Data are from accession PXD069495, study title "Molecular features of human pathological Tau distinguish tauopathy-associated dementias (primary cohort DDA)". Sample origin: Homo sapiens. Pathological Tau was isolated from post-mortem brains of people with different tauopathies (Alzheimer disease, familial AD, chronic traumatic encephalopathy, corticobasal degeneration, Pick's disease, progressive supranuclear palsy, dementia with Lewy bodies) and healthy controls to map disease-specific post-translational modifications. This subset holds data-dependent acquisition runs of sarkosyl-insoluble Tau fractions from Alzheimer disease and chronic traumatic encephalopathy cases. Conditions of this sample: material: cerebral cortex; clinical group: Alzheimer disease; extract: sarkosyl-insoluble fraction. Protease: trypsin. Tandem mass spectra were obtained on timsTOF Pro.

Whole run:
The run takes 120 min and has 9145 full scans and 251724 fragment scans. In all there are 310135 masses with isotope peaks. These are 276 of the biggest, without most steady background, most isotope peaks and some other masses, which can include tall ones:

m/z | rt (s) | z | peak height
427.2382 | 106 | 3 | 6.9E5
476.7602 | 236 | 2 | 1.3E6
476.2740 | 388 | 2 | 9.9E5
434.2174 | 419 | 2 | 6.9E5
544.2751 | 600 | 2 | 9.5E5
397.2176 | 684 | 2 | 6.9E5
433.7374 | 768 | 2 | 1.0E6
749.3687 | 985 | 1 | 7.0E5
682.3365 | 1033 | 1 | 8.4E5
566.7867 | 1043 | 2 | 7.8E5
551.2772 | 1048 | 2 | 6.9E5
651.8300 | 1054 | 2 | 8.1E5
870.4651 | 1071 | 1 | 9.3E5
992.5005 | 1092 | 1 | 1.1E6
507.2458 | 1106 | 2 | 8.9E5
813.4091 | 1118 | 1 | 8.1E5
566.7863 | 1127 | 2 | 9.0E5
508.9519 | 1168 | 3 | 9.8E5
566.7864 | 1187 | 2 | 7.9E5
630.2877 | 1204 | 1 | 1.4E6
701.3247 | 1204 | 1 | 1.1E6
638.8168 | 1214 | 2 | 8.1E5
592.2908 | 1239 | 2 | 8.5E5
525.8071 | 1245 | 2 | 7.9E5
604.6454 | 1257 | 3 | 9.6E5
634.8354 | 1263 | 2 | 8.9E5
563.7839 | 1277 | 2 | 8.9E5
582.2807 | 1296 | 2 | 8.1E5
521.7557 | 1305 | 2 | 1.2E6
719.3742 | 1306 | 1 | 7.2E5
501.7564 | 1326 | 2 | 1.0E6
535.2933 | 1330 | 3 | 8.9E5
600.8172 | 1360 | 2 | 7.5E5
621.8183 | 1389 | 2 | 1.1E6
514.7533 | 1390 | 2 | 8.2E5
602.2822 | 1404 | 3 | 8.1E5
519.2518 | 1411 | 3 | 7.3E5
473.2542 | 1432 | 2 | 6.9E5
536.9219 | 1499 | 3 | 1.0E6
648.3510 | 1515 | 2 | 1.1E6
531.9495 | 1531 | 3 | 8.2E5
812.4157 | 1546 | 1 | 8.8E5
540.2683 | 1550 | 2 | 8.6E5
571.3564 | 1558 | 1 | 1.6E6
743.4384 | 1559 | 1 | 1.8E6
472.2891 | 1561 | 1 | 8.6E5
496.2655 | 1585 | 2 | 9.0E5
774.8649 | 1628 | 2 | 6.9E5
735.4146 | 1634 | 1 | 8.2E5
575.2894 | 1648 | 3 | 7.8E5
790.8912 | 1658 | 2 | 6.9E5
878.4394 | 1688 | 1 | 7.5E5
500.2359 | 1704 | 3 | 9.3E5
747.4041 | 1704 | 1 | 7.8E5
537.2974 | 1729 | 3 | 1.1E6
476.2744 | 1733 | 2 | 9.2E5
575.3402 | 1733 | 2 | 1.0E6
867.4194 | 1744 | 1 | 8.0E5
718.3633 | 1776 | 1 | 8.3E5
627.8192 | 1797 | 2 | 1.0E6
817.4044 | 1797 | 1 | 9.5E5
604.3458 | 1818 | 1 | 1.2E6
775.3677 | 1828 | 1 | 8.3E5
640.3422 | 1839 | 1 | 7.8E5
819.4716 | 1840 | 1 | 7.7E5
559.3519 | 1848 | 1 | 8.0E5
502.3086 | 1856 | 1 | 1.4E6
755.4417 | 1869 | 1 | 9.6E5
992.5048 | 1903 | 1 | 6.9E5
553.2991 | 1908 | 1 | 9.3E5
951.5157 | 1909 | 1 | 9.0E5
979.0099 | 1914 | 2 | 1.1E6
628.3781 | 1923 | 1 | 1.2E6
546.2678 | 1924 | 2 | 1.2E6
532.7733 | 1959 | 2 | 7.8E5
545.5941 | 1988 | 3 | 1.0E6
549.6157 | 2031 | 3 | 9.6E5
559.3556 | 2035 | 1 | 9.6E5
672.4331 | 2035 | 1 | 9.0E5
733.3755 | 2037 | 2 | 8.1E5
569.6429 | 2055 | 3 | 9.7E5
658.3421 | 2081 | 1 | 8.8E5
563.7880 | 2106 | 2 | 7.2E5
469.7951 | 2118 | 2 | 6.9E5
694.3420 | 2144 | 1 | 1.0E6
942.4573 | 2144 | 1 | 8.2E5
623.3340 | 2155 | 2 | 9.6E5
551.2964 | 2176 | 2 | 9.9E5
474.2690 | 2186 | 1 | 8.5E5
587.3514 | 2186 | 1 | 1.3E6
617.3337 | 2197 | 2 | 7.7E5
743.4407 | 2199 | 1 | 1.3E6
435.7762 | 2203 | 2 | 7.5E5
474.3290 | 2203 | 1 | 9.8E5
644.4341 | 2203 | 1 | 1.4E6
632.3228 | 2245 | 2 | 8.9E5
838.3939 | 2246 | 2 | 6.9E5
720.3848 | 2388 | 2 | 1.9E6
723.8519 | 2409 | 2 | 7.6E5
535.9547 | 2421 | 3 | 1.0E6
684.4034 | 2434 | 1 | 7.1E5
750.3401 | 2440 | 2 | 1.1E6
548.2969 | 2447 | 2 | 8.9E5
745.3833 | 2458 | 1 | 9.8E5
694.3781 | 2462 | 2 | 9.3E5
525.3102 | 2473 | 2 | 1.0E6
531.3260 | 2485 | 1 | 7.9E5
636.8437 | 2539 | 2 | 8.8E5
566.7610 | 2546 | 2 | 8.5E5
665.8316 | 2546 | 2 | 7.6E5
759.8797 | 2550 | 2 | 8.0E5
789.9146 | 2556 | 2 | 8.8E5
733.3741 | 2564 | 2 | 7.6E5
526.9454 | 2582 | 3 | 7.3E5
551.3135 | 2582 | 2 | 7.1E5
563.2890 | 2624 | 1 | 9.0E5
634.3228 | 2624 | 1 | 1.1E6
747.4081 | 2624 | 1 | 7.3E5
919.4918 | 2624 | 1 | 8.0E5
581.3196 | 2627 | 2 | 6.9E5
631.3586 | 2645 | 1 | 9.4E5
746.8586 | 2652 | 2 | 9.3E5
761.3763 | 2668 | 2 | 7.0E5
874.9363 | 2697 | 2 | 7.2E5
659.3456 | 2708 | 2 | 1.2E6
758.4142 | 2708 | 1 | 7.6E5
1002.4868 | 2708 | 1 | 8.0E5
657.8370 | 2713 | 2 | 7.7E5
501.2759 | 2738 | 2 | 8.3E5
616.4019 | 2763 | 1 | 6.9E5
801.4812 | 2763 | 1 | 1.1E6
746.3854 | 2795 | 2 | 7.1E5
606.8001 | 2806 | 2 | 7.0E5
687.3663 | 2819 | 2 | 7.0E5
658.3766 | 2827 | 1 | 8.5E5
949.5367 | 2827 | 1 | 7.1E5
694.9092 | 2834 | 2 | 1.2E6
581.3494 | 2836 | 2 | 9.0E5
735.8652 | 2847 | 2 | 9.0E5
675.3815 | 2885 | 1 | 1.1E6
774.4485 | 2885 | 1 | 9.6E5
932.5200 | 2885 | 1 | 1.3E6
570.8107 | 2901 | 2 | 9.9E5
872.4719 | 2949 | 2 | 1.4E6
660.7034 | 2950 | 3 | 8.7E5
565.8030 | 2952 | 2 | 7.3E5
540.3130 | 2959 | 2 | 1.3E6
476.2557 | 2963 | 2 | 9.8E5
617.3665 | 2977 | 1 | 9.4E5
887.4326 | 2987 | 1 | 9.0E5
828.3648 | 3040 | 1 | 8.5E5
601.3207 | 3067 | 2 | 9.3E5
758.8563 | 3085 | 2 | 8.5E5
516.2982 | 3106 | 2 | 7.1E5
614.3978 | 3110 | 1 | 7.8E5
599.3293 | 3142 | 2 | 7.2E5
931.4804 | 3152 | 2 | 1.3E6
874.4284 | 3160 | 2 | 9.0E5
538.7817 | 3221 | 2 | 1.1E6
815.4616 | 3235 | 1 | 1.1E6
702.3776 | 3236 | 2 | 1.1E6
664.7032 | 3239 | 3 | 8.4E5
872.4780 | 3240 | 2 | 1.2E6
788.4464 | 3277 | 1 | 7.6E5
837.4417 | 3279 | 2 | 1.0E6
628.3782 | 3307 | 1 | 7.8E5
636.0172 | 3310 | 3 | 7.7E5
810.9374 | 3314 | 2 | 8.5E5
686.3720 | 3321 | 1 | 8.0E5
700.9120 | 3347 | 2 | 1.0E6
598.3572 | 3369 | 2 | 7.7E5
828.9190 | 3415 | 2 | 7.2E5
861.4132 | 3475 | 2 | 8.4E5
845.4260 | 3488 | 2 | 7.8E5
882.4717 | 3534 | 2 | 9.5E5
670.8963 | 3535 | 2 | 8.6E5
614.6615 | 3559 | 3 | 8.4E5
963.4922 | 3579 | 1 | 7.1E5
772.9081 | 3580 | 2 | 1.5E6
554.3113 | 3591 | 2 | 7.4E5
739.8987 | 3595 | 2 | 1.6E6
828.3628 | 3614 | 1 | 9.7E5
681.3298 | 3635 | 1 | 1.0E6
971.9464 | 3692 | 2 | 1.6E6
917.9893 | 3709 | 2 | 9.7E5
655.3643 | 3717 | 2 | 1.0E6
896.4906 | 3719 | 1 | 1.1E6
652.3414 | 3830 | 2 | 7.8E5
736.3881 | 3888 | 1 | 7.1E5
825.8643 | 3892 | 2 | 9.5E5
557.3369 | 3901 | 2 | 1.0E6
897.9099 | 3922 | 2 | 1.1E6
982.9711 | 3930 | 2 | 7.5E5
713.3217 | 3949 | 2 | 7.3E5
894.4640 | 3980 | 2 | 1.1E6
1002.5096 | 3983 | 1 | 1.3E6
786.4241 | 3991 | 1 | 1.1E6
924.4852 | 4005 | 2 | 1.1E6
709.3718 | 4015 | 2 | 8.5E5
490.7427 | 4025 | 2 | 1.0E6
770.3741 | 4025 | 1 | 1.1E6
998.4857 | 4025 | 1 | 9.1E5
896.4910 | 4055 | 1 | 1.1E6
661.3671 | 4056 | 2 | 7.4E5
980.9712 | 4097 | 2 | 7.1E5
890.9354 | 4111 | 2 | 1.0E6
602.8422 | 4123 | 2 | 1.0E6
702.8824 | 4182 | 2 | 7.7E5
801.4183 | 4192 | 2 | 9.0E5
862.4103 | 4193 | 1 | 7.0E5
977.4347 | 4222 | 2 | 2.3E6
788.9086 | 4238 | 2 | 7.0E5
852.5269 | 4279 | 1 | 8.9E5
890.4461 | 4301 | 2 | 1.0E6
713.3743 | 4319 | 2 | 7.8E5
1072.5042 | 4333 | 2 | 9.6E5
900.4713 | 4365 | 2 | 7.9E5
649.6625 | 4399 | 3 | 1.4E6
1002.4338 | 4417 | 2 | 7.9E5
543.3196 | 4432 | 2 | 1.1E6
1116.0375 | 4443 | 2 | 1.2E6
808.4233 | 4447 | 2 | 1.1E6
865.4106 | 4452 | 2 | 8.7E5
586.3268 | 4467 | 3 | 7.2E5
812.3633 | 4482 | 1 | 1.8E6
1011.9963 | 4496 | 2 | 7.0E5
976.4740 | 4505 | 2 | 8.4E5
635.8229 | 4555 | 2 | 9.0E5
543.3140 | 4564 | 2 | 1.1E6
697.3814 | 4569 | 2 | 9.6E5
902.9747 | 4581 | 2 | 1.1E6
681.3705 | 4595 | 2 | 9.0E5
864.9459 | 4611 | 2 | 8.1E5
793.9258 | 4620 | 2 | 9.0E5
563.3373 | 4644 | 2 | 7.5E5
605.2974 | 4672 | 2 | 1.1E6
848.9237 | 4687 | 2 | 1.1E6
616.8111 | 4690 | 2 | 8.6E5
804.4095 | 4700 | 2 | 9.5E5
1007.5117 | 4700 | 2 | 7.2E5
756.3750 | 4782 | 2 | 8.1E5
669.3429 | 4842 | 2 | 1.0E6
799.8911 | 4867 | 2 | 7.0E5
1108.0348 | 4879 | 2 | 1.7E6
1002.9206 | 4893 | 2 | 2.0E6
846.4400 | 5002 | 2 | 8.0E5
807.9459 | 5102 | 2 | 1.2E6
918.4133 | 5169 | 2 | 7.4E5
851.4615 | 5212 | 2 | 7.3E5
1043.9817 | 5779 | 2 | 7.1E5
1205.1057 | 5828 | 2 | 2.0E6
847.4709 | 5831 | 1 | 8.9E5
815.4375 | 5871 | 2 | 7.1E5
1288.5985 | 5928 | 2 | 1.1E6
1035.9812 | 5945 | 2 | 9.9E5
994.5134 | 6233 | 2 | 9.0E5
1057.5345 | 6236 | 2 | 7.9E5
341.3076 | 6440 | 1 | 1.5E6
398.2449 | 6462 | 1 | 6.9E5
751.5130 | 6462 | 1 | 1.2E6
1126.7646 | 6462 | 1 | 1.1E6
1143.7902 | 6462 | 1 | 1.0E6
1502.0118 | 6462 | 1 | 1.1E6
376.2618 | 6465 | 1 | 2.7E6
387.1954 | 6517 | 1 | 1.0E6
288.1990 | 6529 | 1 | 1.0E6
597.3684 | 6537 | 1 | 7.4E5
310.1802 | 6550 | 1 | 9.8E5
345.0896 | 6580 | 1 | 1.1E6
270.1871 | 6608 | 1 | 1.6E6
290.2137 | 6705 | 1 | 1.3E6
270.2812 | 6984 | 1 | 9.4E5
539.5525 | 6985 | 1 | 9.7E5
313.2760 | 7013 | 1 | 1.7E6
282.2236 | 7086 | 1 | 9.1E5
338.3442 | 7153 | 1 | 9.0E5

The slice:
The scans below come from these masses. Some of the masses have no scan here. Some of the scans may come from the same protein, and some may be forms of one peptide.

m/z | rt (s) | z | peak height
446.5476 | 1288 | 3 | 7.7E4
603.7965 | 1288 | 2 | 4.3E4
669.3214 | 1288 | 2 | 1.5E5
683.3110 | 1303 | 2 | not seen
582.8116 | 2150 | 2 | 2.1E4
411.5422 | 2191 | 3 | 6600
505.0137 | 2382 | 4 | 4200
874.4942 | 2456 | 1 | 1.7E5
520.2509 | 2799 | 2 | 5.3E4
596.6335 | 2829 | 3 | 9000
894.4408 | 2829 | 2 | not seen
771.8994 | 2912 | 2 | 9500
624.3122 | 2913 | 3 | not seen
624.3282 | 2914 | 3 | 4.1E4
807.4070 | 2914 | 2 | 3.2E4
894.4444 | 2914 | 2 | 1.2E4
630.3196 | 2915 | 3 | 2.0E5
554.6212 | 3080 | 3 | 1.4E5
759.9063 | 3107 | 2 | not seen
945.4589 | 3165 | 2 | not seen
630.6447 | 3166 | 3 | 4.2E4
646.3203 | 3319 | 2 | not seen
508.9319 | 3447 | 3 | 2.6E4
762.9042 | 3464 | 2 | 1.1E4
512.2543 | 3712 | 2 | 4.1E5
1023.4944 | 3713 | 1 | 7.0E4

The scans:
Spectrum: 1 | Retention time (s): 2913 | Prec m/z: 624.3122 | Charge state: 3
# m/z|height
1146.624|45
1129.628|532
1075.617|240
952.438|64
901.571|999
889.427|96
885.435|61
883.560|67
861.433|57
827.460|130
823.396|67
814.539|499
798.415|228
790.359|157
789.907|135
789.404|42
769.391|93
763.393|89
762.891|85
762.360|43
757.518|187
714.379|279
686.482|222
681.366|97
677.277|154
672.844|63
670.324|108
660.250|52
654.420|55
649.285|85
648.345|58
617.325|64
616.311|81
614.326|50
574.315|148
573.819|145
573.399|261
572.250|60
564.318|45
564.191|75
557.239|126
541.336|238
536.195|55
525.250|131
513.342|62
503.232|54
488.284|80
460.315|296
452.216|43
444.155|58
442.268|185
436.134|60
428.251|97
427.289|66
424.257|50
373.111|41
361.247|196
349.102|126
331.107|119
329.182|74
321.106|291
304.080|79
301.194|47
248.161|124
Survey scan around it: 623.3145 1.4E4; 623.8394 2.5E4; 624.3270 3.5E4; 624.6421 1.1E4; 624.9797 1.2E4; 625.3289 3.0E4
Interpreted peaks:
| m/z | ion |
|---|---|
| 488.284 | y4 |
| 617.325 | y5 +E |
| 714.379 | y6 +P |
| 827.460 | y7 +L |
| 1146.624 | y10 +HT[Dehydrated]V |
| 573.819 | y10^2+ |
| 681.366 | y12^2+ +TN |
| 762.891 | y13^2+ +Y |
| 798.415 | y14^2+ +A |
| 885.435 | y15^2+ +C[Propionamide] |
| 672.844 | y12-NH3^2+ |
| 789.404 | y14-H2O^2+ |
| 789.907 | y14-NH3^2+ |
| 574.315 | y10^2+ iso1 |
| 763.393 | y13^2+ iso1 |
Call: TC[Propionamide]AYTNHT[Dehydrated]VLPEALER 85%

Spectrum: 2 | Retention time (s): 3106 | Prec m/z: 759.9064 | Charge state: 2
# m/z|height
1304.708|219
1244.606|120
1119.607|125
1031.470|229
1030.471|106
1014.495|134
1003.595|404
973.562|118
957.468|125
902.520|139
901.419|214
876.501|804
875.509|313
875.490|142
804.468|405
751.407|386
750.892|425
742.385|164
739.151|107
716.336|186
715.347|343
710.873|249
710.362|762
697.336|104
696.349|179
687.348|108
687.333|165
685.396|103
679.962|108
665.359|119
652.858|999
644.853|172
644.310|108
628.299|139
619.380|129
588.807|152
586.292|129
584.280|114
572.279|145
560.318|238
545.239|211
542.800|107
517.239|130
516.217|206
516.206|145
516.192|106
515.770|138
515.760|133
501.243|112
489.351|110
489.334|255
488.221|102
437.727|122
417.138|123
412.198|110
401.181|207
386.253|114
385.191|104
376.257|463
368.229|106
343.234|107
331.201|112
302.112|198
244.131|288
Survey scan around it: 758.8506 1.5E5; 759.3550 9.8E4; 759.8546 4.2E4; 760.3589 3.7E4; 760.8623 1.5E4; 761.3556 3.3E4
Interpreted peaks:
| m/z | ion |
|---|---|
| 376.257 | y3 +TKK |
| 489.334 | y4 +I |
| 804.468 | y6 +WE |
| 875.490 | y7 +A |
| 1003.595 | y8 +K |
| 1304.708 | y10 +WD |
| 652.858 | y10^2+ |
| 710.362 | y11^2+ +D |
| 401.181 | b3 +VDW |
| 516.206 | b4 +D |
| 644.310 | b5 +K |
| 715.347 | b6 +A |
| 901.419 | b7 +W |
| 1030.471 | b8 +E |
| 572.279 | b9^2+ +I |
| 1244.606 | b10 +T |
| 697.336 | b6-H2O |
| 687.348 | a6 |
| 750.892 | parent-H2O^2+ |
| 244.131 | internal-DK |
| 302.112 | internal-DW |
| 343.234 | internal-ITK |
| 545.239 | internal-DWDK |
Call: VDWDKAWEITKK 99%

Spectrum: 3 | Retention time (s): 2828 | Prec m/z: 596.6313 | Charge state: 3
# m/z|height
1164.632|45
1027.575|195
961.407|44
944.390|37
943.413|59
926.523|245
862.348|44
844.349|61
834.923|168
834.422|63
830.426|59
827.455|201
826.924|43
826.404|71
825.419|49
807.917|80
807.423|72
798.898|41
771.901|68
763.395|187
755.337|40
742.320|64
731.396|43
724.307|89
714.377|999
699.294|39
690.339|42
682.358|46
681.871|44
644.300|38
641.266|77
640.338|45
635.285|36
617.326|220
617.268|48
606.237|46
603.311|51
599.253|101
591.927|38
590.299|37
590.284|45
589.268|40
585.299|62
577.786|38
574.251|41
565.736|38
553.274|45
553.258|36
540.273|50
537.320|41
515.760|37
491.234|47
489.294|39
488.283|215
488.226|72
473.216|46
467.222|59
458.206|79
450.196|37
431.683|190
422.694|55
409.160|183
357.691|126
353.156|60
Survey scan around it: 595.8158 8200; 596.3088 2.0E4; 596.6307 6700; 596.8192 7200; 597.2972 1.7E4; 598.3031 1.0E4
Compared with scan 1, the neutral mass is about 83.04 Da lighter. Recurring here: that scan's y4, y5, y6 and y7.
Interpreted peaks:
| m/z | ion |
|---|---|
| 488.283 | y4 |
| 617.326 | y5 +E |
| 714.377 | y6 +P |
| 357.691 | y6^2+ |
| 827.455 | y7 +L |
| 926.523 | y8 +V |
| 1027.575 | y9 +T |
| 1164.632 | y10 +H |
| 771.901 | y13^2+ +YTN |
| 807.423 | y14^2+ +A |
| 409.160 | b3 +C[Propionamide]AY |
| 862.348 | b7 |
| 431.683 | b7^2+ |
| 961.407 | b8 +V |
| 763.395 | y13-NH3^2+ |
| 798.898 | y14-NH3^2+ |
| 606.237 | b5-H2O |
| 844.349 | b7-H2O |
| 943.413 | b8-H2O |
| 944.390 | b8-NH3 |
| 353.156 | internal-TNH |
| 450.196 | internal-AYTN |
Call: C[Propionamide]AYTNHTVLPEALER 99%

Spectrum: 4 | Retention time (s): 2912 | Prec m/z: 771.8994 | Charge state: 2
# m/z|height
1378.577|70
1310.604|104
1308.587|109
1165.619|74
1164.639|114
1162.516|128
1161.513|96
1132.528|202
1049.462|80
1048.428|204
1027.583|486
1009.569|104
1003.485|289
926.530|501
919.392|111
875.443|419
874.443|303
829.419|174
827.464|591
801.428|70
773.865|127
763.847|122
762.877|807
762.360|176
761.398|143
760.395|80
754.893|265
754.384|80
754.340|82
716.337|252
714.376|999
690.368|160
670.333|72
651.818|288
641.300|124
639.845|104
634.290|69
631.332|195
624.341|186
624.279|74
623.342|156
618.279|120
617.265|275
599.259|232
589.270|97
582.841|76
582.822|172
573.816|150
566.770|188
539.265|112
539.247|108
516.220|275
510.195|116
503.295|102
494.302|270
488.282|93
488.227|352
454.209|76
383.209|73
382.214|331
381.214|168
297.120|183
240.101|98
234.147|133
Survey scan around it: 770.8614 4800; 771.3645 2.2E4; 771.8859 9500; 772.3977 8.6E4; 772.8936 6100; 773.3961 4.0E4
Relative to scan 3, this peptide measures about 245.09 Da lighter. Shared peaks include scan 3's y4, y6, y7, y8, y9 and y10. Moved by the same mass: that scan's b7 to 617.265 (b5 here).
Interpreted peaks:
| m/z | ion |
|---|---|
| 488.282 | y4 |
| 714.376 | y6 +PE |
| 827.464 | y7 +L |
| 926.530 | y8 +V |
| 1027.583 | y9 +T |
| 1164.639 | y10 +H |
| 582.822 | y10^2+ |
| 639.845 | y11^2+ +N |
| 690.368 | y12^2+ +T |
| 516.220 | b4 |
| 617.265 | b5 +T |
| 716.337 | b6 +V |
| 829.419 | b7 +L |
| 1009.569 | y9-H2O |
| 573.816 | y10-H2O^2+ |
| 631.332 | y11-NH3^2+ |
| 599.259 | b5-H2O |
| 488.227 | a4 |
| 589.270 | a5 |
| 801.428 | a7 |
Call: YTNHTVLPEALER 99%

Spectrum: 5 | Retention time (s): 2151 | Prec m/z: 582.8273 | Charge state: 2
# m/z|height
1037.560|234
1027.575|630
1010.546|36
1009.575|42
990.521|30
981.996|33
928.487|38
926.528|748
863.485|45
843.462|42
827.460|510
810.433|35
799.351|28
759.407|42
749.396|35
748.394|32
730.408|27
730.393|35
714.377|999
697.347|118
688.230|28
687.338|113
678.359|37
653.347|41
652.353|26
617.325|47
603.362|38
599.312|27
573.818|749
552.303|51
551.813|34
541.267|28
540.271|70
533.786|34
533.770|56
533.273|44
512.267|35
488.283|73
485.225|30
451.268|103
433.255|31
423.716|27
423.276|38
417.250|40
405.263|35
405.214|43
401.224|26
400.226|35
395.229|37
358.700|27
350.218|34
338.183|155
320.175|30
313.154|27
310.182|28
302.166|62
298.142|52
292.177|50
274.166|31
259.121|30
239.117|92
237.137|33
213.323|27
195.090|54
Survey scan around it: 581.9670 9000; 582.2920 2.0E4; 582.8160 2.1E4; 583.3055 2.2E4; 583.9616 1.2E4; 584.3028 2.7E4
Against scan 4, the neutral mass is about 378.14 Da lighter. Recurring here: that scan's y4, y6, y7, y8 and y9. Shifted by that mass: that scan's b5 to 239.117 (b2 here), b7 to 451.268 (b4 here).
Interpreted peaks:
| m/z | ion |
|---|---|
| 417.250 | y3 +LER |
| 488.283 | y4 +A |
| 617.325 | y5 +E |
| 714.377 | y6 +P |
| 827.460 | y7 +L |
| 926.528 | y8 +V |
| 1027.575 | y9 +T |
| 239.117 | b2 +HT |
| 338.183 | b3 +V |
| 451.268 | b4 +L |
| 748.394 | b7 +PEA |
| 990.521 | b9 +LE |
| 599.312 | y5-H2O |
| 697.347 | y6-NH3 |
| 810.433 | y7-NH3 |
| 1009.575 | y9-H2O |
| 1010.546 | y9-NH3 |
| 320.175 | b3-H2O |
| 433.255 | b4-H2O |
| 730.393 | b7-H2O |
| 843.462 | b8-H2O |
| 310.182 | a3 |
| 573.818 | parent-H2O^2+ |
| 298.142 | internal-PEA |
Call: HTVLPEALER 99%

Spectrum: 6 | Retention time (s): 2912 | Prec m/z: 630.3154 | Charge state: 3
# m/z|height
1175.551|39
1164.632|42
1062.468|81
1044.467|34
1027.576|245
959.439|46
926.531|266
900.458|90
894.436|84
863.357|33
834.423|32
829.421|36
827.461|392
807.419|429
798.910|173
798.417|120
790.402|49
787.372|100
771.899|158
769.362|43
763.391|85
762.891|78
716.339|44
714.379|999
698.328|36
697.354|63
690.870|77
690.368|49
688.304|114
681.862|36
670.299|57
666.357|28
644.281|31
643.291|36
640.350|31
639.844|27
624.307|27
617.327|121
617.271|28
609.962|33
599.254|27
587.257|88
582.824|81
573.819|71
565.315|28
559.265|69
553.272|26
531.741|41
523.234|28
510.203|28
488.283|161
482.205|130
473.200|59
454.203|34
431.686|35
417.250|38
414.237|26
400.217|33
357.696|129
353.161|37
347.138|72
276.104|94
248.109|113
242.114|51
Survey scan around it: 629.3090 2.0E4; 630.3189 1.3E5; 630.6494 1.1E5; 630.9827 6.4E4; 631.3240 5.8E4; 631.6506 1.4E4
Relative to scan 1, the neutral mass is about 18.01 Da heavier. Recurring here: scan 1's y4, y5, y6 and y7. Shifted by that mass, divided by the ion's charge: that scan's y10 to 1164.632, y10^2+ to 582.824, y12^2+ to 690.368, y13^2+ to 771.899, y14^2+ to 807.419.
Interpreted peaks:
| m/z | ion |
|---|---|
| 417.250 | y3 +LER |
| 488.283 | y4 +A |
| 617.327 | y5 +E |
| 714.379 | y6 +P |
| 357.696 | y6^2+ |
| 827.461 | y7 +L |
| 414.237 | y7^2+ |
| 926.531 | y8 +V |
| 1027.576 | y9 +T |
| 1164.632 | y10 +H |
| 582.824 | y10^2+ |
| 639.844 | y11^2+ +N |
| 690.368 | y12^2+ +T |
| 771.899 | y13^2+ +Y |
| 807.419 | y14^2+ +A |
| 894.436 | y15^2+ +C[Propionamide] |
| 276.104 | b2 +TC[Propionamide] |
| 347.138 | b3 +A |
| 510.203 | b4 +Y |
| 431.686 | b7^2+ +TNH |
| 482.205 | b8^2+ +T |
| 1062.468 | b9 +V |
| 531.741 | b9^2+ |
| 1175.551 | b10 +L |
| 400.217 | y3-NH3 |
| 697.354 | y6-NH3 |
| 573.819 | y10-H2O^2+ |
| 681.862 | y12-NH3^2+ |
| 762.891 | y13-H2O^2+ |
| 763.391 | y13-NH3^2+ |
| 798.417 | y14-H2O^2+ |
| 798.910 | y14-NH3^2+ |
| 473.200 | b8-H2O^2+ |
| 1044.467 | b9-H2O |
| 248.109 | a2 |
| 624.307 | parent-H2O^3+ |
| 454.203 | internal-TNHT |
| 640.350 | y11^2+ iso1 |
| 690.870 | y12^2+ iso1 |
Call: TC[Propionamide]AYTNHTVLPEALER 99%

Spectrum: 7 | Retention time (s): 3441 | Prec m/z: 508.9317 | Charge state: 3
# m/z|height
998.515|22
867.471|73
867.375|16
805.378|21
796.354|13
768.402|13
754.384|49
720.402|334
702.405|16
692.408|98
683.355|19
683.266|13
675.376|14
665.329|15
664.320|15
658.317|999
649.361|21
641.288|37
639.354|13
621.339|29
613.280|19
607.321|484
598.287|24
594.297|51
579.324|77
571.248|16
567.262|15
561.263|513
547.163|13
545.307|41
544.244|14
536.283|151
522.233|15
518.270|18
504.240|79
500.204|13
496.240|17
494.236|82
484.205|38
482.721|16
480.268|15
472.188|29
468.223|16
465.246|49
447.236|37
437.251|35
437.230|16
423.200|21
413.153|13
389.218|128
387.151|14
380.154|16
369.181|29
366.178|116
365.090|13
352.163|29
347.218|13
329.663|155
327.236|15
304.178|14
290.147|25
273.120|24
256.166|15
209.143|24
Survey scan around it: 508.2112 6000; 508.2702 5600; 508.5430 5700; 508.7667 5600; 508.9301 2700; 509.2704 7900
Interpreted peaks:
| m/z | ion |
|---|---|
| 290.147 | y2 +DR |
| 389.218 | y3 +V |
| 504.240 | y4 +D |
| 561.263 | y5 +G |
| 658.317 | y6 +P |
| 329.663 | y6^2+ |
| 805.378 | y7 +F |
| 366.178 | b3 +LDH |
| 465.246 | b4 +V |
| 536.283 | b5 +A |
| 607.321 | b6 +A |
| 720.402 | b7 +L |
| 867.471 | b8 +F |
| 273.120 | y2-NH3 |
| 641.288 | y6-NH3 |
| 447.236 | b4-H2O |
| 518.270 | b5-H2O |
| 437.251 | a4 |
| 579.324 | a6 |
| 692.408 | a7 |
| 256.166 | internal-AAL |
| 352.163 | internal-DHV |
| 369.181 | internal-PGDV |
| 387.151 | internal-GDVD |
| 423.200 | internal-DHVA |
| 484.205 | internal-PGDVD |
Call: LDHVAALFPGDVDR 99%

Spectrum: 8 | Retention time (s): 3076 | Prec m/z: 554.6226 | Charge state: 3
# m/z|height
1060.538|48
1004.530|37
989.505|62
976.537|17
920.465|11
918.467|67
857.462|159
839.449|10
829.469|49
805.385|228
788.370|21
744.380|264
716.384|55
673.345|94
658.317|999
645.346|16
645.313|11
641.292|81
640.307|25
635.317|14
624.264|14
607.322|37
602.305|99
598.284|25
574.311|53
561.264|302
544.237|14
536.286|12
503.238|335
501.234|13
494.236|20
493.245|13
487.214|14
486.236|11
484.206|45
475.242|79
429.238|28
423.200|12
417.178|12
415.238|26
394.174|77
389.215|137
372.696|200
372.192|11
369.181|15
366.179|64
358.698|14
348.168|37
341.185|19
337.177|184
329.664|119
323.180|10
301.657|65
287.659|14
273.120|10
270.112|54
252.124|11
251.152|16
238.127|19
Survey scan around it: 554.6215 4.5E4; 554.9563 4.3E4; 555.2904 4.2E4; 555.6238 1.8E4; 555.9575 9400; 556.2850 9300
Against scan 7, this peptide measures about 137.07 Da heavier. The peaks in common include that scan's y3, y5, y6, y6^2+ and y7. Moved by the same mass: scan 7's b4 to 602.305 (b5 here), b5 to 673.345 (b6 here), b6 to 744.380 (b7 here), b7 to 857.462 (b8 here), b8 to 1004.530 (b9 here).
Interpreted peaks:
| m/z | ion |
|---|---|
| 389.215 | y3 +VDR |
| 561.264 | y5 +GD |
| 658.317 | y6 +P |
| 329.664 | y6^2+ |
| 805.385 | y7 +F |
| 918.467 | y8 +L |
| 989.505 | y9 +A |
| 1060.538 | y10 +A |
| 251.152 | b2 +HL |
| 366.179 | b3 +D |
| 503.238 | b4 +H |
| 252.124 | b4^2+ |
| 602.305 | b5 +V |
| 301.657 | b5^2+ |
| 673.345 | b6 +A |
| 337.177 | b6^2+ |
| 744.380 | b7 +A |
| 372.696 | b7^2+ |
| 857.462 | b8 +L |
| 429.238 | b8^2+ |
| 1004.530 | b9 +F |
| 273.120 | y2-NH3 |
| 372.192 | y3-NH3 |
| 486.236 | y4-H2O |
| 487.214 | y4-NH3 |
| 544.237 | y5-NH3 |
| 640.307 | y6-H2O |
| 641.292 | y6-NH3 |
| 788.370 | y7-NH3 |
| 348.168 | b3-H2O |
| 839.449 | b8-H2O |
| 475.242 | a4 |
| 574.311 | a5 |
| 645.346 | a6 |
| 716.384 | a7 |
| 829.469 | a8 |
| 976.537 | a9 |
| 415.238 | internal-LFPG |
| 417.178 | internal-FPGD |
| 423.200 | internal-DHVA |
| 484.206 | internal-PGDVD |
Call: HLDHVAALFPGDVDR 99%

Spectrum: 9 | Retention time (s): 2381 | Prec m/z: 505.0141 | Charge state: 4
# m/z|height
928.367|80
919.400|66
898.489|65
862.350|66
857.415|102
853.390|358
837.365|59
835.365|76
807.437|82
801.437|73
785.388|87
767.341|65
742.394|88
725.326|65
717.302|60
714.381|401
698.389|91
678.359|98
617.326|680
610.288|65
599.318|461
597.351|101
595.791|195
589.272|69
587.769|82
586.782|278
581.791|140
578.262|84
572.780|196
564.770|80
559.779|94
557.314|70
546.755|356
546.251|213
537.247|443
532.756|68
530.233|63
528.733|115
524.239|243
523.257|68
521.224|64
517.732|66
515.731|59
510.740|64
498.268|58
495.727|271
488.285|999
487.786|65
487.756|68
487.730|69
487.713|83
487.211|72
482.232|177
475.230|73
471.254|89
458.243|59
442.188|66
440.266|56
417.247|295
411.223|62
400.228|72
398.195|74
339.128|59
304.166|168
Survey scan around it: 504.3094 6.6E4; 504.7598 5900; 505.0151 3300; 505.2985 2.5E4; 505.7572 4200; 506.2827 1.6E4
Compared with scan 6, this peptide measures about 128.10 Da heavier. The peaks in common include scan 6's y3, y4, y5 and y6. Moved by the same mass, divided by the ion's charge: scan 6's b3 to 475.230 (b4 here), b7^2+ to 495.727 (b8^2+ here), b8^2+ to 546.251 (b9^2+ here), b9^2+ to 595.791 (b10^2+ here).
Interpreted peaks:
| m/z | ion |
|---|---|
| 304.166 | y2 +ER |
| 417.247 | y3 +L |
| 488.285 | y4 +A |
| 617.326 | y5 +E |
| 714.381 | y6 +P |
| 475.230 | b4 |
| 853.390 | b7 +YTN |
| 495.727 | b8^2+ +H |
| 546.251 | b9^2+ +T |
| 595.791 | b10^2+ +V |
| 471.254 | y4-NH3 |
| 599.318 | y5-H2O |
| 487.211 | b8-NH3^2+ |
| 537.247 | b9-H2O^2+ |
| 586.782 | b10-H2O^2+ |
| 411.223 | internal-LPEA |
| 487.713 | b8-NH3^2+ iso1 |
Call: KTC[Propionamide]AYTNHTVLPEALER 99%

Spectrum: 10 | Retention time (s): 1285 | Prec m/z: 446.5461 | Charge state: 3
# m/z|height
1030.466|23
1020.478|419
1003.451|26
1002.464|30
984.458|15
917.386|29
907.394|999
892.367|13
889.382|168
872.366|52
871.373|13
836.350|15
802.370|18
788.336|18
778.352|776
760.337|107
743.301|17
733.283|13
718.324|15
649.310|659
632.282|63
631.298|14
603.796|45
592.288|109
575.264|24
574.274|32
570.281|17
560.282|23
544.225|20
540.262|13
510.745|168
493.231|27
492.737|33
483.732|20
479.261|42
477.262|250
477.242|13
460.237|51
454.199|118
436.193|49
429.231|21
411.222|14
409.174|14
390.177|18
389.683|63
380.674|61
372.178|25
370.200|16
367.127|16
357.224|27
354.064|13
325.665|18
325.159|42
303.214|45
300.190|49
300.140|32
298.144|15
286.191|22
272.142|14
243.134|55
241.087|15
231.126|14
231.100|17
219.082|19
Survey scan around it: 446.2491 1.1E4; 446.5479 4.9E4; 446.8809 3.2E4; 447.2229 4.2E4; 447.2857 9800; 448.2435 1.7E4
Interpreted peaks:
| m/z | ion |
|---|---|
| 303.214 | y2 +KR |
| 477.262 | y3 +C[Propionamide] |
| 592.288 | y4 +D |
| 649.310 | y5 +G |
| 325.159 | y5^2+ |
| 778.352 | y6 +E |
| 389.683 | y6^2+ |
| 907.394 | y7 +E |
| 454.199 | y7^2+ |
| 1020.478 | y8 +I |
| 510.745 | y8^2+ |
| 603.796 | y10^2+ +SV |
| 219.082 | b2 +MS |
| 560.282 | b5 +VIE |
| 286.191 | y2-NH3 |
| 460.237 | y3-NH3 |
| 574.274 | y4-H2O |
| 575.264 | y4-NH3 |
| 631.298 | y5-H2O |
| 632.282 | y5-NH3 |
| 760.337 | y6-H2O |
| 380.674 | y6-H2O^2+ |
| 889.382 | y7-H2O |
| 1002.464 | y8-H2O |
| 1003.451 | y8-NH3 |
| 300.140 | b3-H2O |
| 243.134 | internal-IE |
| 300.190 | internal-SVI |
| 372.178 | internal-IEE |
Call: MSVIEEGDC[Propionamide]KR 99%

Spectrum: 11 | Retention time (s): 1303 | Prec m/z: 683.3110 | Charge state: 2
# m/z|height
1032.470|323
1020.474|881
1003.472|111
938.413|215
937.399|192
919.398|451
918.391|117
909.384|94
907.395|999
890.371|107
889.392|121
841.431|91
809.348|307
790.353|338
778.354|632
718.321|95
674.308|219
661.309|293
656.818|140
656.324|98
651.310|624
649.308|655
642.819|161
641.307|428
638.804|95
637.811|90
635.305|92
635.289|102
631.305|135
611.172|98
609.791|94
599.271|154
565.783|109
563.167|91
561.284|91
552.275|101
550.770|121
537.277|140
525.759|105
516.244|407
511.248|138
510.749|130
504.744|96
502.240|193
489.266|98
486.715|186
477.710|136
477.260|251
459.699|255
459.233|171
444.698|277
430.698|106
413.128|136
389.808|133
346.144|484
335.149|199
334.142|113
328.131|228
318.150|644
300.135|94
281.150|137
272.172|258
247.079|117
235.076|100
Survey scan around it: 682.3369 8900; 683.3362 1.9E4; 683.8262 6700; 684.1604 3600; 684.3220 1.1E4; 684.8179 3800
Interpreted peaks:
| m/z | ion |
|---|---|
| 477.260 | y3 +C[Propionamide]KR |
| 649.308 | y5 +GD |
| 778.354 | y6 +E |
| 907.395 | y7 +E |
| 1020.474 | y8 +I |
| 510.749 | y8^2+ |
| 247.079 | b2 +[Formyl]-MS |
| 346.144 | b3 +V |
| 459.233 | b4 +I |
| 631.305 | y5-H2O |
| 889.392 | y7-H2O |
| 890.371 | y7-NH3 |
| 328.131 | b3-H2O |
| 318.150 | a3 |
| 674.308 | parent-H2O^2+ |
| 511.248 | y8^2+ iso1 |
Call: [Formyl]-MSVIEEGDC[Propionamide]KR 45%; MS[Formyl]VIEEGDC[Propionamide]KR 35%
The fragments leave the site open.

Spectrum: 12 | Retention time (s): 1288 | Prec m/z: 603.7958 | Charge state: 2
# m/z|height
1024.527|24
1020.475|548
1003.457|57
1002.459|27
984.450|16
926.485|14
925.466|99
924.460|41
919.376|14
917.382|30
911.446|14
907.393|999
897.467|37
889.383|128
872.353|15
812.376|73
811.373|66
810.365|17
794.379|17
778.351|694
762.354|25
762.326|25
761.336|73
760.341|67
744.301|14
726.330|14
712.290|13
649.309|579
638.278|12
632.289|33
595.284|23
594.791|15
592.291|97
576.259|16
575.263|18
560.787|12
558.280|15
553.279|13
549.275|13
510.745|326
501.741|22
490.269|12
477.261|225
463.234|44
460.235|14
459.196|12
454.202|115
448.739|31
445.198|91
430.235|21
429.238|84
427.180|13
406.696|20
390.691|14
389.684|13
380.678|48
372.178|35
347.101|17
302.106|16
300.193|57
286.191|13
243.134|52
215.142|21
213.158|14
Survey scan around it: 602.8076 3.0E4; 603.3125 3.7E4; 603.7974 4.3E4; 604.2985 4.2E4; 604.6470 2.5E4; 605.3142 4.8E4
Relative to scan 10, this peptide measures about 131.04 Da lighter. The two peak together, so the shorter may have broken off the longer in the ion source. Recurring here: that scan's y4, y5, y6, y6^2+, y7, y7^2+, y8 and y8^2+. Moved by the same mass: that scan's b5 to 429.238 (b4 here).
Interpreted peaks:
| m/z | ion |
|---|---|
| 477.261 | y3 +C[Propionamide]KR |
| 592.291 | y4 +D |
| 649.309 | y5 +G |
| 778.351 | y6 +E |
| 389.684 | y6^2+ |
| 907.393 | y7 +E |
| 454.202 | y7^2+ |
| 1020.475 | y8 +I |
| 510.745 | y8^2+ |
| 300.193 | b3 +SVI |
| 429.238 | b4 +E |
| 558.280 | b5 +E |
| 286.191 | y2-NH3 |
| 460.235 | y3-NH3 |
| 575.263 | y4-NH3 |
| 632.289 | y5-NH3 |
| 760.341 | y6-H2O |
| 761.336 | y6-NH3 |
| 380.678 | y6-H2O^2+ |
| 889.383 | y7-H2O |
| 445.198 | y7-H2O^2+ |
| 1002.459 | y8-H2O |
| 1003.457 | y8-NH3 |
| 501.741 | y8-H2O^2+ |
| 594.791 | parent-H2O^2+ |
| 595.284 | parent-NH3^2+ |
| 215.142 | internal-IE-CO |
| 243.134 | internal-IE |
| 347.101 | internal-GDC[Propionamide] |
| 372.178 | internal-IEE |
Call: SVIEEGDC[Propionamide]KR 99%

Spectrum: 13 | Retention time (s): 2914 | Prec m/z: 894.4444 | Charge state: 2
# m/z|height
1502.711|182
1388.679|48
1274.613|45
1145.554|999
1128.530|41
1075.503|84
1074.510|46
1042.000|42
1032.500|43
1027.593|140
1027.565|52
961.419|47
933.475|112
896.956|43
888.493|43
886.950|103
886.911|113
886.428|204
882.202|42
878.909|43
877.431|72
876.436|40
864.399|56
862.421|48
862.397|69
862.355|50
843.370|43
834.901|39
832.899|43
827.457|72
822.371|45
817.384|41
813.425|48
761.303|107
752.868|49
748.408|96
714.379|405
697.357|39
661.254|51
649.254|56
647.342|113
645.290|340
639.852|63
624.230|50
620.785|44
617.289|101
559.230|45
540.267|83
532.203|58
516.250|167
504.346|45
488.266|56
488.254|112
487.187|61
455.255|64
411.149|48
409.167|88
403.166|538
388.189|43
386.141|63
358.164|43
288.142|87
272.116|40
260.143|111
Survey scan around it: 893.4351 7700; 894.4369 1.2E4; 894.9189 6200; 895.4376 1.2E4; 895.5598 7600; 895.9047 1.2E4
The same neutral mass as scan 3, at another charge. Recurring here: that scan's b7, b8, y6, y7 and y9.
Interpreted peaks:
| m/z | ion |
|---|---|
| 714.379 | y6 |
| 827.457 | y7 +L |
| 1027.565 | y9 +TV |
| 639.852 | y11^2+ +NH |
| 761.303 | b6 |
| 862.355 | b7 +T |
| 961.419 | b8 +V |
| 1074.510 | b9 +L |
| 697.357 | y6-NH3 |
| 455.255 | y8-NH3^2+ |
Call: C[Propionamide]AYTNHTVLPEALER 70%

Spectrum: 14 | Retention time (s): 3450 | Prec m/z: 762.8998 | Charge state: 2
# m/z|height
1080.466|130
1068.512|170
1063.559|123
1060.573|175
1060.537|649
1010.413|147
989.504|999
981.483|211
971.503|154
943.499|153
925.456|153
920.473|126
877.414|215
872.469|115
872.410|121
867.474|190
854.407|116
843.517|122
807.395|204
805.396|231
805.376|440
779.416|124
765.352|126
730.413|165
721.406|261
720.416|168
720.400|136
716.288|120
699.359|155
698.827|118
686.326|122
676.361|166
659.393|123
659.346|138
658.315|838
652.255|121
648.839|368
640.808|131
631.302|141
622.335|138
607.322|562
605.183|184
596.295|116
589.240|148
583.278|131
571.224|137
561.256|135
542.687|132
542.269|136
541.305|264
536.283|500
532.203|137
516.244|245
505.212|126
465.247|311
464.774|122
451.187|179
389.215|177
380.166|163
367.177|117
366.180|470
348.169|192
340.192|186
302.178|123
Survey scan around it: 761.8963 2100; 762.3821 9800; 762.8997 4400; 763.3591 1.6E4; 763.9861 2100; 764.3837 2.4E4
The same neutral mass as scan 7, in a different charge state and at about the same time. Shared peaks include scan 7's b5, b6, b7, b8, y3, y5, y6 and y7.
Interpreted peaks:
| m/z | ion |
|---|---|
| 389.215 | y3 +VDR |
| 561.256 | y5 +GD |
| 658.315 | y6 +P |
| 805.376 | y7 +F |
| 989.504 | y9 +AL |
| 1060.537 | y10 +A |
| 648.839 | y12^2+ +HV |
| 366.180 | b3 +LDH |
| 465.247 | b4 +V |
| 536.283 | b5 +A |
| 607.322 | b6 +A |
| 720.400 | b7 +L |
| 867.474 | b8 +F |
| 971.503 | y9-H2O |
| 348.169 | b3-H2O |
Call: LDHVAALFPGDVDR 99%

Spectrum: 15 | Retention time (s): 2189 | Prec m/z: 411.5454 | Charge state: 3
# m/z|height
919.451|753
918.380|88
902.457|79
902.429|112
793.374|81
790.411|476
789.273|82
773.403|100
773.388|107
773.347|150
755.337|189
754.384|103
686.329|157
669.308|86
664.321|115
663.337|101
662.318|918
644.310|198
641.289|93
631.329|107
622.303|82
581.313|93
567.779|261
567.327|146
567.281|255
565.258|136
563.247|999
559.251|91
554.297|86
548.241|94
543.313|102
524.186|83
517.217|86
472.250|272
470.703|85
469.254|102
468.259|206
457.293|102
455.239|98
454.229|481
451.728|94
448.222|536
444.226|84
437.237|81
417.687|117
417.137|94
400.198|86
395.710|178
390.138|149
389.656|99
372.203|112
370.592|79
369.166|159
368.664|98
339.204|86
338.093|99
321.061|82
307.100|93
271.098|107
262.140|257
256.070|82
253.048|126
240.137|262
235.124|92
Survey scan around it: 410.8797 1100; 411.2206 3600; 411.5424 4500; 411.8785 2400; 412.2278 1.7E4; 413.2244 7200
Interpreted peaks:
| m/z | ion |
|---|---|
| 262.140 | y2 +DK |
| 448.222 | y3 +W |
| 563.247 | y4 +D |
| 662.318 | y5 +V |
| 790.411 | y6 +K |
| 395.710 | y6^2+ |
| 919.451 | y7 +E |
| 567.281 | y9^2+ +DV |
| 644.310 | y5-H2O |
| 773.388 | y6-NH3 |
| 902.429 | y7-NH3 |
| 567.779 | y9^2+ iso1 |
Call: VDVEKVDWDK 99%

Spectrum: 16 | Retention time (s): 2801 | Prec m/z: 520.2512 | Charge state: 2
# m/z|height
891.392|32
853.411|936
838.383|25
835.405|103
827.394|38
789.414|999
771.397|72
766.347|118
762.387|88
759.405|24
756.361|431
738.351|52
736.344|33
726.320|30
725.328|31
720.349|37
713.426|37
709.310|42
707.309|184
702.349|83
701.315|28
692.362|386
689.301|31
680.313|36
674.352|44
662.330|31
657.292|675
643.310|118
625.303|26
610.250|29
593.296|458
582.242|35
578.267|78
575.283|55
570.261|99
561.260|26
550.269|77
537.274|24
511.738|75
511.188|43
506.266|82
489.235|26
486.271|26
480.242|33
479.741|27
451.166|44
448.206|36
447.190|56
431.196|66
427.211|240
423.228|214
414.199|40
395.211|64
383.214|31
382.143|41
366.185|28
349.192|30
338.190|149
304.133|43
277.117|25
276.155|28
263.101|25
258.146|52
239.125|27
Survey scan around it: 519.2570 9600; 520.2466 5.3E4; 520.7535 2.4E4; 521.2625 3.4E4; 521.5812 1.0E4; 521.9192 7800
Interpreted peaks:
| m/z | ion |
|---|---|
| 276.155 | y2 +EK |
| 423.228 | y3 +F |
| 570.261 | y4 +M[Oxidation] |
| 657.292 | y5 +S |
| 756.361 | y6 +V |
| 853.411 | y7 +P |
| 427.211 | y7^2+ |
| 383.214 | b3 +WPV |
| 258.146 | y2-H2O |
| 506.266 | y4-CH4SO |
| 277.117 | y4-NH3^2+ |
| 593.296 | y5-CH4SO |
| 692.362 | y6-CH4SO |
| 738.351 | y6-H2O |
| 789.414 | y7-CH4SO |
| 835.405 | y7-H2O |
| 395.211 | y7-CH4SO^2+ |
| 511.738 | parent-NH3^2+ |
| 382.143 | internal-SM[Oxidation]F |
| 431.196 | internal-PVSM[Oxidation] |
| 511.188 | internal-SM[Oxidation]FE |
| 578.267 | internal-PVSM[Oxidation]F |
| 707.309 | internal-PVSM[Oxidation]FE |
Call: WPVSM[Oxidation]FEK 99%

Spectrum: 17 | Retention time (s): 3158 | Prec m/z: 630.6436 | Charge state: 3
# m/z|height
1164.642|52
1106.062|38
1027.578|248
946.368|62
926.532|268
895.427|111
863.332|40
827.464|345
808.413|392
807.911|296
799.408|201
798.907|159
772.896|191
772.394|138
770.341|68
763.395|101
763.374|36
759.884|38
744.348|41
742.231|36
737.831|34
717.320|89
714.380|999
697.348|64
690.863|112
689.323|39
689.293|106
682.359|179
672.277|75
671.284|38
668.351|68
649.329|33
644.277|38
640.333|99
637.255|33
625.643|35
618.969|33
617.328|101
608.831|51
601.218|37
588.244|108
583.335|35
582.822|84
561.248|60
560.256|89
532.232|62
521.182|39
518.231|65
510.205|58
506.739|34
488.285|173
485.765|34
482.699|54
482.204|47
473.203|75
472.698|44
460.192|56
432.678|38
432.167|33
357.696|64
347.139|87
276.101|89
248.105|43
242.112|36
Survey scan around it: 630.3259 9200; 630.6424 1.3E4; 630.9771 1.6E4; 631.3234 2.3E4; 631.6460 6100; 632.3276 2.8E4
Against scan 6, the neutral mass is about 0.98 Da heavier. Recurring here: that scan's y5, y6, y6^2+, y7, y8, y9, y10 and y10^2+. Shifted by that mass, divided by the ion's charge: that scan's b7^2+ to 432.167, b8^2+ to 482.699, b9^2+ to 532.232, y11^2+ to 640.333, y12^2+ to 690.863.
Interpreted peaks:
| m/z | ion |
|---|---|
| 488.285 | y4 |
| 617.328 | y5 +E |
| 714.380 | y6 +P |
| 357.696 | y6^2+ |
| 827.464 | y7 +L |
| 926.532 | y8 +V |
| 1027.578 | y9 +T |
| 1164.642 | y10 +H |
| 582.822 | y10^2+ |
| 640.333 | y11^2+ +N[Deamidated] |
| 690.863 | y12^2+ +T |
| 772.394 | y13^2+ +Y |
| 807.911 | y14^2+ +A |
| 276.101 | b2 +TC[Propionamide] |
| 347.139 | b3 +A |
| 510.205 | b4 +Y |
| 863.332 | b7 +TN[Deamidated]H |
| 432.167 | b7^2+ |
| 482.699 | b8^2+ +T |
| 532.232 | b9^2+ +V |
| 697.348 | y6-NH3 |
| 682.359 | y12-NH3^2+ |
| 763.395 | y13-H2O^2+ |
| 798.907 | y14-H2O^2+ |
| 799.408 | y14-NH3^2+ |
| 946.368 | b8-H2O |
| 248.105 | a2 |
| 482.204 | a4 |
| 772.896 | y13^2+ iso1 |
| 808.413 | y14^2+ iso1 |
Call: TC[Propionamide]AYTN[Deamidated]HTVLPEALER 99%

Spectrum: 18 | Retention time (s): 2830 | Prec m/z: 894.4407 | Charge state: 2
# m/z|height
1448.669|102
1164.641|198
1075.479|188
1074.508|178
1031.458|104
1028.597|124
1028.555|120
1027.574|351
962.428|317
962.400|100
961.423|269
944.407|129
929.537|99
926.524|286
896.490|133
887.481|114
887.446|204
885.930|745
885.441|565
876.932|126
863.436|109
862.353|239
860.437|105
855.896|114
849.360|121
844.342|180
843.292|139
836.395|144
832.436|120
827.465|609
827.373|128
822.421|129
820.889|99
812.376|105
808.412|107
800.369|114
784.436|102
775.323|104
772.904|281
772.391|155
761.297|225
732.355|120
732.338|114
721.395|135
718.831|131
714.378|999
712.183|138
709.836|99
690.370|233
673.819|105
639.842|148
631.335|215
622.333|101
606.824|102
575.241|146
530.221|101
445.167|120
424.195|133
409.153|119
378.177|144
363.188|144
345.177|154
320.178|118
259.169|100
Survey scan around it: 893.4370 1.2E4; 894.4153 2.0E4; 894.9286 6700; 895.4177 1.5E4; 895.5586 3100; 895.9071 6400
The same neutral mass as scan 3, at another charge and at about the same time. The peaks in common include scan 3's b3, b7, b8, y6, y7, y8, y9 and y10.
Interpreted peaks:
| m/z | ion |
|---|---|
| 714.378 | y6 |
| 827.465 | y7 +L |
| 926.524 | y8 +V |
| 1027.574 | y9 +T |
| 1164.641 | y10 +H |
| 639.842 | y11^2+ +N |
| 690.370 | y12^2+ +T |
| 409.153 | b3 +C[Propionamide]AY |
| 761.297 | b6 +TNH |
| 862.353 | b7 +T |
| 961.423 | b8 +V |
| 1074.508 | b9 +L |
| 631.335 | y11-NH3^2+ |
| 844.342 | b7-H2O |
| 944.407 | b8-NH3 |
| 885.441 | parent-H2O^2+ |
| 885.930 | parent-NH3^2+ |
| 962.428 | b8 iso1 |
Call: C[Propionamide]AYTNHTVLPEALER 99%

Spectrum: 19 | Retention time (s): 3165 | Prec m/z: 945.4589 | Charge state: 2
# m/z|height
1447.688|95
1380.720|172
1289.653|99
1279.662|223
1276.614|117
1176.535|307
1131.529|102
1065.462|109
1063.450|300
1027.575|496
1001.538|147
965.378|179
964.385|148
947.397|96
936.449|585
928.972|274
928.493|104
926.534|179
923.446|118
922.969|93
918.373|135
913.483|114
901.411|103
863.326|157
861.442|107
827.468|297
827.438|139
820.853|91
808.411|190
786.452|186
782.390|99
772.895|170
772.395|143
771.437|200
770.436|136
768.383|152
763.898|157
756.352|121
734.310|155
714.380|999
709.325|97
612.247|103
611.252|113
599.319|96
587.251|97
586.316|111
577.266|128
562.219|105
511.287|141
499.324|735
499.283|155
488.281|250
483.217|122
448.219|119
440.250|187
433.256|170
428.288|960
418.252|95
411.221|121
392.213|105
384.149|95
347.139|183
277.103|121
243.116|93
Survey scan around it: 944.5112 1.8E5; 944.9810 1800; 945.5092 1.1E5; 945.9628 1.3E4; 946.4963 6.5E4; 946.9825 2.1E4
Same neutral mass as scan 17, at another charge and at about the same time. The peaks in common include that scan's b3, b7, y4, y6, y7, y8, y9 and y13^2+.
Interpreted peaks:
| m/z | ion |
|---|---|
| 488.281 | y4 |
| 714.380 | y6 +PE |
| 827.468 | y7 +L |
| 926.534 | y8 +V |
| 1027.575 | y9 +T |
| 1279.662 | y11 +N[Deamidated]H |
| 1380.720 | y12 +T |
| 772.395 | y13^2+ +Y |
| 347.139 | b3 +TC[Propionamide]A |
| 611.252 | b5 +YT |
| 863.326 | b7 +N[Deamidated]H |
| 964.385 | b8 +T |
| 1063.450 | b9 +V |
| 1176.535 | b10 +L |
| 599.319 | y5-H2O |
| 936.449 | parent-H2O^2+ |
| 411.221 | internal-LPEA |
| 772.895 | y13^2+ iso1 |
Call: TC[Propionamide]AYTN[Deamidated]HTVLPEALER 98%

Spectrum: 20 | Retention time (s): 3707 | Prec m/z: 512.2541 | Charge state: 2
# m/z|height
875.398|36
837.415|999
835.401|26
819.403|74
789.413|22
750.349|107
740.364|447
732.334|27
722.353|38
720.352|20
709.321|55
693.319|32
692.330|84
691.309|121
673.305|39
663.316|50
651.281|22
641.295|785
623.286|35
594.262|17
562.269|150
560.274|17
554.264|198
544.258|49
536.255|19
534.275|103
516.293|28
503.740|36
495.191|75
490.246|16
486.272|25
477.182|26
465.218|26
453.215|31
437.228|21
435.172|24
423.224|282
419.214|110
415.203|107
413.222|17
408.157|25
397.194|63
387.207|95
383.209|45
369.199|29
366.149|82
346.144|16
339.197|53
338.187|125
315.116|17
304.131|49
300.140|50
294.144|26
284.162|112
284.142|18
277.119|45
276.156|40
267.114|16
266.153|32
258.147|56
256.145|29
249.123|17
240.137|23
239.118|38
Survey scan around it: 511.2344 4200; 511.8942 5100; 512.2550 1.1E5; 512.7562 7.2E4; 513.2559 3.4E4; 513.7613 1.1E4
Relative to scan 16, the neutral mass is about 15.99 Da lighter. Recurring here: that scan's b3, y2 and y3. Shifted by that mass, divided by the ion's charge: scan 16's y4 to 554.264, y5 to 641.295, y6 to 740.364, y7 to 837.415, y7^2+ to 419.214.
Interpreted peaks:
| m/z | ion |
|---|---|
| 276.156 | y2 +EK |
| 423.224 | y3 +F |
| 554.264 | y4 +M |
| 641.295 | y5 +S |
| 740.364 | y6 +V |
| 837.415 | y7 +P |
| 419.214 | y7^2+ |
| 284.142 | b2 +WP |
| 383.209 | b3 +V |
| 258.147 | y2-H2O |
| 536.255 | y4-H2O |
| 623.286 | y5-H2O |
| 722.353 | y6-H2O |
| 819.403 | y7-H2O |
| 256.145 | a2 |
| 503.740 | parent-NH3^2+ |
| 249.123 | internal-FE-CO |
| 277.119 | internal-FE |
| 284.162 | internal-PVS |
| 366.149 | internal-SMF |
| 408.157 | internal-MFE |
| 415.203 | internal-PVSM |
| 465.218 | internal-VSMF |
| 495.191 | internal-SMFE |
| 562.269 | internal-PVSMF |
| 691.309 | internal-PVSMFE |
Call: WPVSMFEK 99%

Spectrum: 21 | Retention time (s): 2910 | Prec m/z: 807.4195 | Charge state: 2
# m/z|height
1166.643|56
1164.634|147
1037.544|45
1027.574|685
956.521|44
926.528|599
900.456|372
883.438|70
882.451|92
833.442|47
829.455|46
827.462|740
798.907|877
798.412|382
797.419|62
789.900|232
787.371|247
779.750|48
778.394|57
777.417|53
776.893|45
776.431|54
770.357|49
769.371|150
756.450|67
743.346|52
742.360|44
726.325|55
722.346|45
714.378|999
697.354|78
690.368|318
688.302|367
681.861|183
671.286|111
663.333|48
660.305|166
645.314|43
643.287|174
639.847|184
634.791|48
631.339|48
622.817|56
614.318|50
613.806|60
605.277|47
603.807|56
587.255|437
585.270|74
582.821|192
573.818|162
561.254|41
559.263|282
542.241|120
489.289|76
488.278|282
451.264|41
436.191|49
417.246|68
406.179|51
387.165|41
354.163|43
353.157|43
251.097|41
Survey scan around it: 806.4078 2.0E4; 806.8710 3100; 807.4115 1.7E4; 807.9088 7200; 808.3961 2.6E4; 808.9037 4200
Compared with scan 4, the neutral mass is about 71.04 Da heavier. Shared peaks include scan 4's y6, y7, y8, y9, y10, y10^2+, y11^2+ and y12^2+. Shifted by that mass: scan 4's b4 to 587.255 (b5 here), b5 to 688.302 (b6 here), b6 to 787.371 (b7 here), b7 to 900.456 (b8 here).
Interpreted peaks:
| m/z | ion |
|---|---|
| 417.246 | y3 +LER |
| 488.278 | y4 +A |
| 714.378 | y6 +PE |
| 827.462 | y7 +L |
| 926.528 | y8 +V |
| 1027.574 | y9 +T |
| 1164.634 | y10 +H |
| 582.821 | y10^2+ |
| 639.847 | y11^2+ +N |
| 690.368 | y12^2+ +T |
| 587.255 | b5 |
| 688.302 | b6 +T |
| 787.371 | b7 +V |
| 900.456 | b8 +L |
| 697.354 | y6-NH3 |
| 573.818 | y10-H2O^2+ |
| 681.861 | y12-NH3^2+ |
| 882.451 | b8-H2O |
| 883.438 | b8-NH3 |
| 559.263 | a5 |
| 660.305 | a6 |
| 798.412 | parent-H2O^2+ |
| 798.907 | parent-NH3^2+ |
| 353.157 | internal-TNH |
| 451.264 | internal-HTVL |
Call: AYTNHTVLPEALER 99%

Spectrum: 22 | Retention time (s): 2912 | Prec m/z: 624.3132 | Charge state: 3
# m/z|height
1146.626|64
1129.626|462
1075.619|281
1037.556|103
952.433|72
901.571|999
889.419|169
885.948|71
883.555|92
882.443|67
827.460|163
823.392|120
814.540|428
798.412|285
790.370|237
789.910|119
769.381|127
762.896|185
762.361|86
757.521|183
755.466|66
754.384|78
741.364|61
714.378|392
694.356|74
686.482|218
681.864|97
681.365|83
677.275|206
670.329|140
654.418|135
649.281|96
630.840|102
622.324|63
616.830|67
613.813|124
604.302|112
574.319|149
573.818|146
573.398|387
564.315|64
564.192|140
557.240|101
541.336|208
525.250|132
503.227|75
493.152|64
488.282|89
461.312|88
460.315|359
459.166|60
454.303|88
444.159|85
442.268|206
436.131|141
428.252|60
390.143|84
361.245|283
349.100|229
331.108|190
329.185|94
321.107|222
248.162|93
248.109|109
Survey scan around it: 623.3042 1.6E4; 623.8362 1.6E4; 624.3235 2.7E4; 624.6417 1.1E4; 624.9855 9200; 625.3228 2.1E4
The same precursor as scan 1 and at about the same time. Shared peaks include that scan's y4, y6, y7, y10, y10^2+, y12^2+, y13^2+ and y14^2+.
Interpreted peaks:
| m/z | ion |
|---|---|
| 488.282 | y4 |
| 714.378 | y6 +PE |
| 827.460 | y7 +L |
| 1146.626 | y10 +HT[Dehydrated]V |
| 573.818 | y10^2+ |
| 630.840 | y11^2+ +N |
| 681.365 | y12^2+ +T |
| 762.896 | y13^2+ +Y |
| 798.412 | y14^2+ +A |
| 622.324 | y11-NH3^2+ |
| 754.384 | y13-NH3^2+ |
| 248.109 | a2 |
| 574.319 | y10^2+ iso1 |
| 681.864 | y12^2+ iso1 |
Call: TC[Propionamide]AYTNHT[Dehydrated]VLPEALER 85%

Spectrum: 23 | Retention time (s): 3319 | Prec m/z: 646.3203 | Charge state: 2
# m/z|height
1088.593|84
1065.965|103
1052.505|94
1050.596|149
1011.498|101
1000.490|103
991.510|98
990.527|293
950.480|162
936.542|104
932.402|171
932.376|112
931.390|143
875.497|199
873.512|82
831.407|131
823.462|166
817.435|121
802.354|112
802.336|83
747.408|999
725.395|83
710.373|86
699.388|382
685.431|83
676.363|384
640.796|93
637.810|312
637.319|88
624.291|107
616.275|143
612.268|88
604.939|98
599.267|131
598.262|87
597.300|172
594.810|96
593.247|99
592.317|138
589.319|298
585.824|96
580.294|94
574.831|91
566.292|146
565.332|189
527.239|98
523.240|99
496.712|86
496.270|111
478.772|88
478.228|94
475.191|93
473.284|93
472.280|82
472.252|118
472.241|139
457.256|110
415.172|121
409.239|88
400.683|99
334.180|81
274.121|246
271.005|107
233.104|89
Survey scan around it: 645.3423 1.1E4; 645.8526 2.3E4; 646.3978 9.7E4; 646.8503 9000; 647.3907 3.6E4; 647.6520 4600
Interpreted peaks:
| m/z | ion |
|---|---|
| 676.363 | y5 |
| 747.408 | y6 +A |
| 875.497 | y7 +K |
| 990.527 | y8 +D |
| 616.275 | b5 |
| 802.354 | b6 +W |
| 931.390 | b7 +E |
| 472.280 | y4-H2O |
| 580.294 | y9-NH3^2+ |
| 598.262 | b5-H2O |
| 274.121 | a2 |
| 637.319 | parent-H2O^2+ |
| 637.810 | parent-NH3^2+ |
Call: DWDKAWEITK 99%

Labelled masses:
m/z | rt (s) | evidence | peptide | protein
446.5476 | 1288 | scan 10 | MSVIEEGDC[Propionamide]KR | PYGB
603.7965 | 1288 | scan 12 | SVIEEGDC[Propionamide]KR | PYGB
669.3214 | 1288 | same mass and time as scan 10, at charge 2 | MSVIEEGDC[Propionamide]KR | PYGB
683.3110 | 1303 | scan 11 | [Formyl]-MSVIEEGDC[Propionamide]KR (only a guess) | PYGB, if the peptide is right
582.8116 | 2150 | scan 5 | HTVLPEALER | PYGB (or a close relative)
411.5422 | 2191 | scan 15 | VDVEKVDWDK | PYGB
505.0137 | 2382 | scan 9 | KTC[Propionamide]AYTNHTVLPEALER | PYGB
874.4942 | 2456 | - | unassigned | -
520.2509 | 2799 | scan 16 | WPVSM[Oxidation]FEK | PYGB
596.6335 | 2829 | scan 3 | C[Propionamide]AYTNHTVLPEALER | PYGB (or a close relative)
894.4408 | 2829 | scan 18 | C[Propionamide]AYTNHTVLPEALER | PYGB (or a close relative)
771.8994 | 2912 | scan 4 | YTNHTVLPEALER | PYGB (or a close relative)
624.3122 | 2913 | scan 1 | TC[Propionamide]AYTNHT[Dehydrated]VLPEALER | PYGB (or a close relative)
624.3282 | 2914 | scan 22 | TC[Propionamide]AYTNHT[Dehydrated]VLPEALER | PYGB (or a close relative)
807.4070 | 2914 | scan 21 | AYTNHTVLPEALER | PYGB (or a close relative)
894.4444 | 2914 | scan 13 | C[Propionamide]AYTNHTVLPEALER (uncertain) | PYGB (or a close relative), if the peptide is right
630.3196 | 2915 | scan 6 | TC[Propionamide]AYTNHTVLPEALER | PYGB (or a close relative)
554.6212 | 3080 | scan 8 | HLDHVAALFPGDVDR | PYGB
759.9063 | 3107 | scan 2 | VDWDKAWEITKK | PYGB
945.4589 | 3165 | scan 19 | TC[Propionamide]AYTN[Deamidated]HTVLPEALER | PYGB (or a close relative)
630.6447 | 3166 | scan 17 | TC[Propionamide]AYTN[Deamidated]HTVLPEALER | PYGB (or a close relative)
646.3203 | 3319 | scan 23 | DWDKAWEITK | PYGB
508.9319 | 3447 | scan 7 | LDHVAALFPGDVDR | PYGB
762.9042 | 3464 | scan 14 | LDHVAALFPGDVDR | PYGB
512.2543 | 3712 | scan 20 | WPVSMFEK | PYGB
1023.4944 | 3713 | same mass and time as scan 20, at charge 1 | WPVSMFEK | PYGB

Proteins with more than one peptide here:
- Scans 1, 2, 3, 4, 5, 6, 7, 8, 9, 10, 12, 14, 15, 16, 17, 18, 19, 20, 21, 22 and 23: 14 peptides of Glycogen phosphorylase, brain form (PYGB, P11216). These scans cover residues 355-395, 411-425 and 429-439 of its 843 residues. 5 of the peptides could also come from a close relative. Scans 11 and 13 may belong here too.